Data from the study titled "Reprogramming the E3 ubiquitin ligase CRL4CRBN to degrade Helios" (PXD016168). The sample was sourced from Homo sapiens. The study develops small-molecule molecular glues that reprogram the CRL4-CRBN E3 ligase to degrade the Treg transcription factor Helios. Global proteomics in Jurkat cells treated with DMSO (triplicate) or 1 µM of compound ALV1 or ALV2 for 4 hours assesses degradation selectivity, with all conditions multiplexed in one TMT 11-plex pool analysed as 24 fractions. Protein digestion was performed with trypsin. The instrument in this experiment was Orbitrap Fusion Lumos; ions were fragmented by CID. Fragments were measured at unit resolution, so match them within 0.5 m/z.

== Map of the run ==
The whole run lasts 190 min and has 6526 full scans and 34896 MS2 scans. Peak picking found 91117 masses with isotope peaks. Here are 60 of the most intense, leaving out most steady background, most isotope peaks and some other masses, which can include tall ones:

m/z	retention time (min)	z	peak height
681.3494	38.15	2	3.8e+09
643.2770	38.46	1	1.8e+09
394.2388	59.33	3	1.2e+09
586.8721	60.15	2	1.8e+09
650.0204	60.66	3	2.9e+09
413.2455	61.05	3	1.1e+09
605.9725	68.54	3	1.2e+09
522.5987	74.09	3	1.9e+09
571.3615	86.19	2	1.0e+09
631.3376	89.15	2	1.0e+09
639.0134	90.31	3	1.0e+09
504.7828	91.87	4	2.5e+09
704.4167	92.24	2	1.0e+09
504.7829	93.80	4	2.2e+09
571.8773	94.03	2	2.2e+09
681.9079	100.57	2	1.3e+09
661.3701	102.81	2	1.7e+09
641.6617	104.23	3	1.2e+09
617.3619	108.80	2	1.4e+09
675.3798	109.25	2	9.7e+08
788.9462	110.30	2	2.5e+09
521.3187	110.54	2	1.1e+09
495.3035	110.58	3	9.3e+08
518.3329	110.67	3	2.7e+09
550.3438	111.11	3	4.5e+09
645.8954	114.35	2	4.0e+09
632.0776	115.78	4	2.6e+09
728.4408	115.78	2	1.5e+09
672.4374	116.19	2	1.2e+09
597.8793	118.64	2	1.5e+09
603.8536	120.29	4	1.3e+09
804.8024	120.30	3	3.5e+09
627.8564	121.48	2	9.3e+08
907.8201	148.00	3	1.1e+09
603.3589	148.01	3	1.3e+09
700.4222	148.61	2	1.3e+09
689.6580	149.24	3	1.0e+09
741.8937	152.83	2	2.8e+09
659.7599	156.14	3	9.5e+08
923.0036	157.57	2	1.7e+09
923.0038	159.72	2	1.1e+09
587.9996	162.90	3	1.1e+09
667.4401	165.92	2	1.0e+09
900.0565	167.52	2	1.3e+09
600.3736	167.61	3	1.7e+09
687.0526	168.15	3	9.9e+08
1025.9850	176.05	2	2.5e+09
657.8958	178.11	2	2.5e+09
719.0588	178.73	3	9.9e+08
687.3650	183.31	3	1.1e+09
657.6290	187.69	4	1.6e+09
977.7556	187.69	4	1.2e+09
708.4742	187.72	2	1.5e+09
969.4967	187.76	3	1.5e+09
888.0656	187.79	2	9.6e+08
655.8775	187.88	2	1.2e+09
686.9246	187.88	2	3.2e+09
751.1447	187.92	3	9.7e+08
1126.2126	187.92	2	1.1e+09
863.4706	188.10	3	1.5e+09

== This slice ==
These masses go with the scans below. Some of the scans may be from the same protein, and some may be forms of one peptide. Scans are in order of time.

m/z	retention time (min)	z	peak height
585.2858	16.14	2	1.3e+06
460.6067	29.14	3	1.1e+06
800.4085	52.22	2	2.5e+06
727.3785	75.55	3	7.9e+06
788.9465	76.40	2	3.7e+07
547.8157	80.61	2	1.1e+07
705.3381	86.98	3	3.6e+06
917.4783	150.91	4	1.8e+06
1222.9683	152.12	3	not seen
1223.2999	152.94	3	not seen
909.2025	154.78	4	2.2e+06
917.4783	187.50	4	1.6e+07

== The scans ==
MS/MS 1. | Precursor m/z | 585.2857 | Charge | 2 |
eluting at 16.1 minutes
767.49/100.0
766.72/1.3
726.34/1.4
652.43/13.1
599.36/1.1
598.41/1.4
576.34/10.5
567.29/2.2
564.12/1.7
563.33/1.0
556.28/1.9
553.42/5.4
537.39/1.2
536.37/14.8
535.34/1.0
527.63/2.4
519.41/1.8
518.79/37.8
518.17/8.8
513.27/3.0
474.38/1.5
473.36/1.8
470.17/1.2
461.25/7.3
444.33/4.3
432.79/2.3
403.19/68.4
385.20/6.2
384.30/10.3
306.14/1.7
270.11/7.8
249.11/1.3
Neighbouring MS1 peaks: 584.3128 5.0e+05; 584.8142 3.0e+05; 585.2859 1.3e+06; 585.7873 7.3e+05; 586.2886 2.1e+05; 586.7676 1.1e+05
Ions assigned:
y2 +DD 249.11
y3 +G 306.14
y4 +P 403.19
y5 +D 518.17
b2 +(+229.16)-TL 444.33
b4 +HA 652.43
b5 +D 767.49
b5 2+ 384.30
b6 2+ +P 432.79
b7 2+ +G 461.25
b8 2+ +D 518.79
a3 553.42
precursor-H2O 2+ 576.34
What it could be:
- (+229.16)-TLHADPGDD (prob. 0.99)

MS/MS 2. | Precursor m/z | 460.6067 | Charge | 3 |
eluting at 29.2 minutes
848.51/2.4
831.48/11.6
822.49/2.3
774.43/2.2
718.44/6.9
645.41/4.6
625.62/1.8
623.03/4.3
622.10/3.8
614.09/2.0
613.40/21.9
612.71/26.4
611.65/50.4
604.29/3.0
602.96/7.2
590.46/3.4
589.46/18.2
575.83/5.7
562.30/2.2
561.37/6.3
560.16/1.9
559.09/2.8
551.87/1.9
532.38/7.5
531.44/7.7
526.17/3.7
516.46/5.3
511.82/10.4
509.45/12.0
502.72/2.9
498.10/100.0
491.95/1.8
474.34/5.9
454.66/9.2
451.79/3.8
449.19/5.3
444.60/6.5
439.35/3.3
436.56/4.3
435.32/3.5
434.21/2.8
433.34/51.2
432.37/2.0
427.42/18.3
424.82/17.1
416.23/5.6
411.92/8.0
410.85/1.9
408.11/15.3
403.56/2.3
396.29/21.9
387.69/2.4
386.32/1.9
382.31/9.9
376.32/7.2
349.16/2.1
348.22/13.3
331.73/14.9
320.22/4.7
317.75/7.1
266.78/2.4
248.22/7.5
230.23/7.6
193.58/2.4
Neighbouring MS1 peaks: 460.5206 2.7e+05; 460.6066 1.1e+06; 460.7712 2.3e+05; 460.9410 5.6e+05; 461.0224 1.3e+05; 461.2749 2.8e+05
Ions assigned:
y1 +K(+229.16) 376.32
y2 +G 433.34
y4 +GV 589.46
y5 +E 718.44
y7 2+ +FE 498.10
b1 +(+229.16)-R 386.32
b3 2+ +FE 331.73
b4 2+ +E 396.29
b5 +G 848.51
b6 2+ +V 474.34
b3-NH3 645.41
b5-NH3 831.48
precursor-H2O 3+ 454.66
y2 13C 434.21
y4 13C 590.46
What it could be:
- (+229.16)-RFEEGVGK(+229.16) (prob. 0.99)

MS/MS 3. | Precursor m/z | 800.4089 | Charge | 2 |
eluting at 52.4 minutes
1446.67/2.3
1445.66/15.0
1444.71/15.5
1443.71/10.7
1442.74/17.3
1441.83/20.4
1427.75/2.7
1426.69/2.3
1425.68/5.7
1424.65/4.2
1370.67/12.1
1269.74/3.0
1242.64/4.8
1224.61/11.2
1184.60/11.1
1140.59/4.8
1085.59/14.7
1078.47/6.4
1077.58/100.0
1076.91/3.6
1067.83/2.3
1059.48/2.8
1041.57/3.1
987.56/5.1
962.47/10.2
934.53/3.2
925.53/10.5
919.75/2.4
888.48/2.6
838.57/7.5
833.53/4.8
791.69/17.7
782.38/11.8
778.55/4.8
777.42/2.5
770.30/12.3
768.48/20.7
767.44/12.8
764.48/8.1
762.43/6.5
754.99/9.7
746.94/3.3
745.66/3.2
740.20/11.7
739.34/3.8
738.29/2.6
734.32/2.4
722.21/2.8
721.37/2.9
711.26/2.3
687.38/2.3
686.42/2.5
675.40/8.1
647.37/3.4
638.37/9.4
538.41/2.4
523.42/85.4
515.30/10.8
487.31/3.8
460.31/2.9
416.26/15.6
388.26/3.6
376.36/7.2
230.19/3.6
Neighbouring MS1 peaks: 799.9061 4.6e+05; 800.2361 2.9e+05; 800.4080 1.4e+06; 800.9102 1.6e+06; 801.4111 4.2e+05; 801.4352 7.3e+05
Ions assigned:
y1 +K(+229.16) 376.36
y2 +F 523.42
y3 +D 638.37
y4 +E 767.44
y5 +A 838.57
y6 +S 925.53
y7 +C(+57.02) 1085.59
y8 +V 1184.60
b2 +(+229.16)-GE 416.26
b3 +V 515.30
b4 +C(+57.02) 675.40
b5 +S 762.43
b6 +A 833.53
b7 +E 962.47
b8 +D 1077.58
b9 +F 1224.61
b8-H2O 1059.48
a2 388.26
a3 487.31
a4 647.37
a7 934.53
precursor-H2O 2+ 791.69
b8 13C 1078.47
What it could be:
- (+229.16)-GEVC(+57.02)SAEDFK(+229.16) (prob. 0.99)

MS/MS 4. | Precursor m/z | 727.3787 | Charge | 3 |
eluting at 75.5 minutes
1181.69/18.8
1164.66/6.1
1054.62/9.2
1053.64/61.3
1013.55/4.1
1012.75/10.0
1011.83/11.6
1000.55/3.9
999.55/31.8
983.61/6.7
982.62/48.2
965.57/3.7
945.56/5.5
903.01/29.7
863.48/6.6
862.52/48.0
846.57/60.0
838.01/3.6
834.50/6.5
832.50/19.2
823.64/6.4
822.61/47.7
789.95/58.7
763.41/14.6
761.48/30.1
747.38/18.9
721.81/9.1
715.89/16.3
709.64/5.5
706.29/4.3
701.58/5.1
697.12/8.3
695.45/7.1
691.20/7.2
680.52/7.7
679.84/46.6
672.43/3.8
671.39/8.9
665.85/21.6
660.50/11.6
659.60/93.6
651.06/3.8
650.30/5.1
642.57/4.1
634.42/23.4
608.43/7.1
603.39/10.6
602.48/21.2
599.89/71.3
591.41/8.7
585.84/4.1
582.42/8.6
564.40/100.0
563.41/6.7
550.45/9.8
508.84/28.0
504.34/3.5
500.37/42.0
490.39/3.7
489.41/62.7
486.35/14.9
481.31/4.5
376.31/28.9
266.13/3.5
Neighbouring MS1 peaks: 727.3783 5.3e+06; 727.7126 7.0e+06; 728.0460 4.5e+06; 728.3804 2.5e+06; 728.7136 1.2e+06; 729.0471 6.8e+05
Ions assigned:
y1 +K(+229.16) 376.31
y2 +L 489.41
y3 +I 602.48
y4 +G 659.60
y5 +Y 822.61
y6 +C(+57.02) 982.62
y7 +A 1053.64
y8 +Q 1181.69
y10 2+ +VH 709.64
b2 +(+229.16)-C(+57.02)N 504.34
b4 +VC(+57.02) 763.41
b5 +V 862.52
b6 +H 999.55
b6 2+ 500.37
b7 2+ +Q 564.40
b8 2+ +A 599.89
b9 2+ +C(+57.02) 679.84
b10 2+ +Y 761.48
b12 2+ +GI 846.57
b13 2+ +L 903.01
y4-NH3 642.57
y6-NH3 965.57
y8-NH3 1164.66
b2-H2O 486.35
a5 834.50
precursor-H2O 3+ 721.81
y2 13C 490.39
y4 13C 660.50
y5 13C 823.64
b5 13C 863.48
y6 13C 983.61
b6 13C 1000.55
y7 13C 1054.62
What it could be:
- (+229.16)-C(+57.02)NVC(+57.02)VHQAC(+57.02)YGILK(+229.16) (prob. 0.99)

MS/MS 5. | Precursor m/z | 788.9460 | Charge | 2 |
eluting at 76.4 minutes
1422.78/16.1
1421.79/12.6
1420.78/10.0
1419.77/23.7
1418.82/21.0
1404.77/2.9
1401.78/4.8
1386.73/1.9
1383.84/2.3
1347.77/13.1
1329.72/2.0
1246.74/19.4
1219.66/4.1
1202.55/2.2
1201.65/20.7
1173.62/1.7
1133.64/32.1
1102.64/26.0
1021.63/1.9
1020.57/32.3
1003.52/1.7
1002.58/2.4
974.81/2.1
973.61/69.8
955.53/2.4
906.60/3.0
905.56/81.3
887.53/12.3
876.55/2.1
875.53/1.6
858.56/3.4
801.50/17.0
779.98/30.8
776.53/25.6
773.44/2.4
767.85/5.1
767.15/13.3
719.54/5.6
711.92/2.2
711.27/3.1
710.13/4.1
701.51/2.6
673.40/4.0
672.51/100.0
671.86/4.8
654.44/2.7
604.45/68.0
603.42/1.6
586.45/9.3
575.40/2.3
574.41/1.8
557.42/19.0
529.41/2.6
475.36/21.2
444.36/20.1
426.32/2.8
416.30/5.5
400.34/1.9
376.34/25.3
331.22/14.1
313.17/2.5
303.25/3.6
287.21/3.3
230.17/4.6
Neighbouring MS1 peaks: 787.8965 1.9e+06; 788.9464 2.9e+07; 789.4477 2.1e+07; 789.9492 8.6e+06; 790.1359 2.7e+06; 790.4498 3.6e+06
Ions assigned:
y1 +K(+229.16) 376.34
y2 +V 475.36
y3 +E 604.45
y4 +D 719.54
y5 +G 776.53
y6 +E 905.56
y7 +D 1020.57
y8 +L 1133.64
y9 +I 1246.74
b1 +(+229.16)-T 331.22
b2 +I 444.36
b3 +L 557.42
b4 +D 672.51
b5 +E 801.50
b6 +G 858.56
b7 +D 973.61
b8 +E 1102.64
b9 +V 1201.65
y3-H2O 586.45
y4-H2O 701.51
y6-H2O 887.53
y7-H2O 1002.58
b2-H2O 426.32
b4-H2O 654.44
b7-H2O 955.53
a1 303.25
a2 416.30
a3 529.41
a5 773.44
precursor-H2O 2+ 779.98
b4 13C 673.40
y6 13C 906.60
y7 13C 1021.63
b9 13C 1202.55
What it could be:
- (+229.16)-TILDEGDEVK(+229.16) (prob. 0.99)

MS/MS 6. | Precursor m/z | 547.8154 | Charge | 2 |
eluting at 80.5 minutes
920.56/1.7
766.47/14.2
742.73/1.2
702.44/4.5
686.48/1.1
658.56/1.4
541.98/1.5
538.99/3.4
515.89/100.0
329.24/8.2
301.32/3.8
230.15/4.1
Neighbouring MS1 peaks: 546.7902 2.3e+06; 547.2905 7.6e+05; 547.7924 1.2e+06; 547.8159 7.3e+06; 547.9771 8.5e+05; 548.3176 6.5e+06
Ions assigned:
y6 766.47
b1 +(+229.16)-V 329.24
b4 +PLF 686.48
b6 +M(+15.99)S 920.56
a1 301.32
precursor-H2O 2+ 538.99
What it could be:
- (+229.16)-VPLFM(+15.99)SR (prob. 0.90)

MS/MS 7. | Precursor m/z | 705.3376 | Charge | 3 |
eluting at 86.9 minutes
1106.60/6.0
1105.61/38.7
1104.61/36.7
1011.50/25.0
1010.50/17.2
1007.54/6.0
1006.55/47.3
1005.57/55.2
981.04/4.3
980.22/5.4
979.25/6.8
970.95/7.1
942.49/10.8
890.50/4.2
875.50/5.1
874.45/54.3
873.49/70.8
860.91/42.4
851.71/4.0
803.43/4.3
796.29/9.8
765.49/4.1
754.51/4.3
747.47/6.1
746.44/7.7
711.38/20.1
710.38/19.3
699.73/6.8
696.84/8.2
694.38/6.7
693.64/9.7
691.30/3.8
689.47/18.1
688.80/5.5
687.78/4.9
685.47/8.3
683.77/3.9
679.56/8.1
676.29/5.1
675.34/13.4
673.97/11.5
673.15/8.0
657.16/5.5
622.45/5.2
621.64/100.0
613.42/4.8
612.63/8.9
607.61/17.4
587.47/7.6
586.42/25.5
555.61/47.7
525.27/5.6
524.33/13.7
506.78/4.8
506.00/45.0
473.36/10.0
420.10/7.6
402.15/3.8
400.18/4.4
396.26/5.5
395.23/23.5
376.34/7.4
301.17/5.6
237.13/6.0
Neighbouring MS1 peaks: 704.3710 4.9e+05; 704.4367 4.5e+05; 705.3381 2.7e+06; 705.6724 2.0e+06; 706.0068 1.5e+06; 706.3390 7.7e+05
Ions assigned:
y3 +YGR 395.23
y4 +E 524.33
y5 +W 710.38
y6 +Y 873.49
y7 +H 1010.50
y7 2+ 506.00
y8 2+ +V 555.61
b3 +(+229.16)-SVG 473.36
b4 +I 586.42
b5 +C(+57.02) 746.44
b6 +G 803.43
b7 +S 890.50
b8 +D 1005.57
b9 +V 1104.61
b10 2+ +H 621.64
b12 2+ +YW 796.29
b10-H2O 2+ or y9 2+ 612.63
y3 13C 396.26
y4 13C 525.27
b4 13C 587.47
What it could be:
- (+229.16)-SVGIC(+57.02)GSDVHYWEYGR (prob. 0.99)

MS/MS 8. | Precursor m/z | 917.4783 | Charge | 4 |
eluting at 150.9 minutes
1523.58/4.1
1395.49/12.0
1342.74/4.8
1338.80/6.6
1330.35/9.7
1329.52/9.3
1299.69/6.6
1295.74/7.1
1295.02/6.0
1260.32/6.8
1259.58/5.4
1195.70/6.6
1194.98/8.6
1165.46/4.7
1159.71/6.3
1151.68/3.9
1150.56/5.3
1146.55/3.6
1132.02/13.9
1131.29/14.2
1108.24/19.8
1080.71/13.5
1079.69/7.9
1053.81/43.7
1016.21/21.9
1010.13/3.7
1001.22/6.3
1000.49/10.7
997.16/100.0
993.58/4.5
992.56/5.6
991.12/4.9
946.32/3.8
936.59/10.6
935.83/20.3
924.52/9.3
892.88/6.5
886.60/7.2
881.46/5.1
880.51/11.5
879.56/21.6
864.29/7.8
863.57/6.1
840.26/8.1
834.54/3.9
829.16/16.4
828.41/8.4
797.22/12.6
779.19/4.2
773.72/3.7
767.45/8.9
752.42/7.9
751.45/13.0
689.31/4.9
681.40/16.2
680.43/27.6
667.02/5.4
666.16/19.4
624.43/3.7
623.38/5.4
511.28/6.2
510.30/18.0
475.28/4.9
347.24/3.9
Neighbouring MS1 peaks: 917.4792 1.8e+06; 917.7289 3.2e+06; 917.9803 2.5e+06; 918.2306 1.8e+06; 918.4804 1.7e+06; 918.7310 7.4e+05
Ions assigned:
y3 +ATR 347.24
y4 +Y 510.30
y5 +I 623.38
y6 +G 680.43
y7 +A 751.45
y8 +Q 879.56
y9 +I 992.56
y10 +S 1079.69
y11 +A 1150.56
b8 2+ 666.16
b10 2+ +PE 779.19
b11 2+ +V 828.41
b13 2+ +TI 935.83
b14 2+ +E 1000.49
b18 2+ 1194.98
y4 13C 511.28
y6 13C 681.40
y7 13C 752.42
y8 13C 880.51
y9 13C 993.58
y11 13C 1151.68
What it could be:
- (+229.16)-VEGQLGC(+57.02)K(+229.16)PEVTIEC(+57.02)TGAEASIQAGIYATR (prob. 0.99)

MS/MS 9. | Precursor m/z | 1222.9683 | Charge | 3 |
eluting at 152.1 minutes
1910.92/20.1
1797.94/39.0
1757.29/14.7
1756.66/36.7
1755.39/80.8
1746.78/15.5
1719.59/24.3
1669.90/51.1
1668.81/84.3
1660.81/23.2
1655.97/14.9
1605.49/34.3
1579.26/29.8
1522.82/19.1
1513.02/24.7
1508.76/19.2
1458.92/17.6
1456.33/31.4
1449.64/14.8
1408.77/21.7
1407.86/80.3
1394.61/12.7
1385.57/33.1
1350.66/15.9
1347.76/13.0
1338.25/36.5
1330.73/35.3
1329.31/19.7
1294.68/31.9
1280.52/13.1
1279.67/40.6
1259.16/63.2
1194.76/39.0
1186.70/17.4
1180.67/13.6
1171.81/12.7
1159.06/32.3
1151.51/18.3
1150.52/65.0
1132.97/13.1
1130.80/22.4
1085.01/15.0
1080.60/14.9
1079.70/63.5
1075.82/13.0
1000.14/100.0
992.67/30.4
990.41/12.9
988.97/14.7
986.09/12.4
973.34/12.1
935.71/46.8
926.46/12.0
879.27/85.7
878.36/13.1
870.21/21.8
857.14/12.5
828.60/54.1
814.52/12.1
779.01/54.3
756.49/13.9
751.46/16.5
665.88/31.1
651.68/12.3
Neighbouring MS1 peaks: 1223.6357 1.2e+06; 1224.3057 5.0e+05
Same neutral mass as scan 8, at another charge. Shared peaks include scan 8's b11 2+, b13 2+, b14 2+, b18 2+, y7, y9, y10 and y11.
Ions assigned:
y7 751.46
y9 +IQ 992.67
y10 +S 1079.70
y11 +A 1150.52
y12 +E 1279.67
y13 +A 1350.66
y14 +G 1407.86
y15 +T 1508.76
y16 +C(+57.02) 1668.81
y17 +E 1797.94
y18 +I 1910.92
y23 2+ 1347.76
y25 2+ +GC(+57.02) 1456.33
y26 2+ +L 1513.02
y28 2+ +GQ 1605.49
b5 756.49
b7 +GC(+57.02) 973.34
b8 +K(+229.16) 1330.73
b8 2+ 665.88
b10 2+ +PE 779.01
b11 +V 1655.97
b11 2+ 828.60
b13 2+ +TI 935.71
b14 2+ +E 1000.14
b16 2+ +C(+57.02)T 1130.80
b17 2+ +G 1159.06
b18 2+ +A 1194.76
b19 2+ +E 1259.16
b20 2+ +A 1294.68
b21 2+ +S 1338.25
b22 2+ +I 1394.61
b23 2+ +Q 1458.92
b25 2+ +AG 1522.82
b26 2+ +I 1579.26
b29 2+ +YAT 1746.78
b21-H2O 2+ 1329.31
y8 or b12 2+ 879.27
b27 2+ or y29-H2O 2+ 1660.81
y10 13C 1080.60
y11 13C 1151.51
y12 13C 1280.52
y14 13C 1408.77
What it could be:
- (+229.16)-VEGQLGC(+57.02)K(+229.16)PEVTIEC(+57.02)TGAEASIQAGIYATR (prob. 0.99)

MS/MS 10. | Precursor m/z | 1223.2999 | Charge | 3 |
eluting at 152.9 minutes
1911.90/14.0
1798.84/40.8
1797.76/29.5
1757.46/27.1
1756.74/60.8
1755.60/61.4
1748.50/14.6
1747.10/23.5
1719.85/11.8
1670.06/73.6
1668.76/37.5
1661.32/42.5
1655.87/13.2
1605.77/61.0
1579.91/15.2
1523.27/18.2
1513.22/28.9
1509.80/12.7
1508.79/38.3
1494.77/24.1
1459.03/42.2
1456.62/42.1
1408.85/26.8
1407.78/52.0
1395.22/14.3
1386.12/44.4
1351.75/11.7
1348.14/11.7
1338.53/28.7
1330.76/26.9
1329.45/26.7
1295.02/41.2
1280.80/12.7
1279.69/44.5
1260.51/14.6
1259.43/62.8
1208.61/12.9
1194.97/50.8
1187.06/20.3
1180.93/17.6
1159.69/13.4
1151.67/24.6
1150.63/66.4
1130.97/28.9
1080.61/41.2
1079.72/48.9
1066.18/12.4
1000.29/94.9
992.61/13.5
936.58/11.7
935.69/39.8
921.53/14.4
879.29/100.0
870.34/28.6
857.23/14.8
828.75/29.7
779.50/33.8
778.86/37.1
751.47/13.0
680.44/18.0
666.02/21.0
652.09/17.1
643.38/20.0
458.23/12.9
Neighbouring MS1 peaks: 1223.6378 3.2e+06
Ions assigned: nothing assigned
What it could be: no reliable match

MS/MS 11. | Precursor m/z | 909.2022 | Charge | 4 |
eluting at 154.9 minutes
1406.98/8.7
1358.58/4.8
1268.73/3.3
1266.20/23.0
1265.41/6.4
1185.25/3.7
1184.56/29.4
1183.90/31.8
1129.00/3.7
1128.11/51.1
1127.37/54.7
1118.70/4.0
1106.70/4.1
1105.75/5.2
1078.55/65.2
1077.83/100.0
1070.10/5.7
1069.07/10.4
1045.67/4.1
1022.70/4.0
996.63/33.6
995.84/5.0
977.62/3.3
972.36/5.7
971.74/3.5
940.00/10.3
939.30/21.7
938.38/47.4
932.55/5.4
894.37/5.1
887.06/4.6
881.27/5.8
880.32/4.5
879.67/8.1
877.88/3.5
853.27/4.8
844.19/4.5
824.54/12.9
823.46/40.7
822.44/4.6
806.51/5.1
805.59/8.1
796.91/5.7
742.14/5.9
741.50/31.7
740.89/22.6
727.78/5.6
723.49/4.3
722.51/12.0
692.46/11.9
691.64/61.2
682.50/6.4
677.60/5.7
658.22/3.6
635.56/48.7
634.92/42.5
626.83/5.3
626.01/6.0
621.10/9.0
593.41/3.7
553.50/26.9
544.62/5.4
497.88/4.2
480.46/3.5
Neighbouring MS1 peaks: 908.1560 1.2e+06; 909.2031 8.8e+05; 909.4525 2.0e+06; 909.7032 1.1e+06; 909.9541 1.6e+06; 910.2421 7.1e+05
Ions assigned:
y18 2+ 1077.83
y20 2+ +LV 1183.90
b2 +(+229.16)-HL 480.46
b3 +L 593.41
b4 +E 722.51
b5 +T 823.46
b7 +PG 977.62
b8 +Q 1105.75
b8 2+ 553.50
b9 +Y 1268.73
b9 2+ 634.92
b10 2+ +L 691.64
b11 2+ +V 740.89
b12 2+ +Y 822.44
b13 2+ +N 879.67
b5-H2O 805.59
b20-H2O 2+ 1266.20
y19 2+ or b18-H2O 2+ 1127.37
b4 13C 723.49
b5-H2O 13C 806.51
b5 13C 824.54
b8 13C 1106.70
What it could be:
- (+229.16)-HLLETPGQYLVYNGDLVEYDADHM(+15.99)AQLQR (prob. 0.99)

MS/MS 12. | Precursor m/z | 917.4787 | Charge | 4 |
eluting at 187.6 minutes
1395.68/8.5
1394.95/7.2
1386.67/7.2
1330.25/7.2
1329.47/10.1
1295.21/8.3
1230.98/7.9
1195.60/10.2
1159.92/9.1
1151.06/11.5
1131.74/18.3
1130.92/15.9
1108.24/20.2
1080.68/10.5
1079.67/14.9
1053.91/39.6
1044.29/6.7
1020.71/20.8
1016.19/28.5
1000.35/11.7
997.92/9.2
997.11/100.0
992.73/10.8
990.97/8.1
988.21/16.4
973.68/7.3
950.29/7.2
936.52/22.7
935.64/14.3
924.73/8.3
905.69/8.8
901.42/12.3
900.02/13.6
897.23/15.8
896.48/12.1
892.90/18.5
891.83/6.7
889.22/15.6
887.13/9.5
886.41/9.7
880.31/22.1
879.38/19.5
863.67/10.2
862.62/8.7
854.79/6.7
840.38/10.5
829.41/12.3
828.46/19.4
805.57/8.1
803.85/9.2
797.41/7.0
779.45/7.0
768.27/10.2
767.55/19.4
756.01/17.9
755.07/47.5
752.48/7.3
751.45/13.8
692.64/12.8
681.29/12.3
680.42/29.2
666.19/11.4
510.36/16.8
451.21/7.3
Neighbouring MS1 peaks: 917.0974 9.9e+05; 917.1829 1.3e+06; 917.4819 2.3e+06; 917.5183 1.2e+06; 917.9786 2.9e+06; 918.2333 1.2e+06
Same precursor as scan 8, but 37 min later. Recurring here: scan 8's b13 2+, b14 2+, y4, y6, y7, y8, y9 and y10.
Ions assigned:
y4 510.36
y6 +GI 680.42
y7 +A 751.45
y8 +Q 879.38
y9 +I 992.73
y10 +S 1079.67
y15 2+ 755.07
b7 973.68
b8 2+ +K(+229.16) 666.19
b11 2+ +PEV 828.46
b13 2+ +TI 935.64
b14 2+ +E 1000.35
b16 2+ +C(+57.02)T 1130.92
b22 2+ 1394.95
y6 13C 681.29
y7 13C 752.48
y10 13C 1080.68
What it could be:
- (+229.16)-VEGQLGC(+57.02)K(+229.16)PEVTIEC(+57.02)TGAEASIQAGIYATR (prob. 0.99)

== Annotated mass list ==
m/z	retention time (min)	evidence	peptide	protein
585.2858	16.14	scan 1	(+229.16)-TLHADPGDD	GMIP
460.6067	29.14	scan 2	(+229.16)-RFEEGVGK(+229.16)	EXOC8
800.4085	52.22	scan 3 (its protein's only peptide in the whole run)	(+229.16)-GEVC(+57.02)SAEDFK(+229.16)	ASIC1 (rests on one peptide)
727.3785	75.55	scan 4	(+229.16)-C(+57.02)NVC(+57.02)VHQAC(+57.02)YGILK(+229.16)	JADE3 (or a close relative)
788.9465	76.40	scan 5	(+229.16)-TILDEGDEVK(+229.16)	JADE3
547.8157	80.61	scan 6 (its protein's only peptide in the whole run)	(+229.16)-VPLFM(+15.99)SR	TTC4 (rests on one peptide)
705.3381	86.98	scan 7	(+229.16)-SVGIC(+57.02)GSDVHYWEYGR	SORD
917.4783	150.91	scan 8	(+229.16)-VEGQLGC(+57.02)K(+229.16)PEVTIEC(+57.02)TGAEASIQAGIYATR	SORD
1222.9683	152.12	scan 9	(+229.16)-VEGQLGC(+57.02)K(+229.16)PEVTIEC(+57.02)TGAEASIQAGIYATR	SORD
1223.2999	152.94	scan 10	not assigned	-
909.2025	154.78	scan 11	(+229.16)-HLLETPGQYLVYNGDLVEYDADHM(+15.99)AQLQR	EXOC8
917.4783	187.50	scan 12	(+229.16)-VEGQLGC(+57.02)K(+229.16)PEVTIEC(+57.02)TGAEASIQAGIYATR	SORD

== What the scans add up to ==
- Scans 2 and 11: 2 peptides of Exocyst complex component 8 (EXOC8, Q8IYI6). These scans cover residues 174-202 and 692-699 of its 725 residues.
- Scans 4 and 5: 2 peptides of Protein Jade-3 (JADE3, Q92613). These scans cover residues 223-236 and 348-357 of its 823 residues. 1 of the peptides could also come from a close relative.
- Scans 7, 8, 9 and 12: 2 peptides of Sorbitol dehydrogenase (SORD, Q00796). These scans cover residues 41-56 and 236-265 of its 357 residues.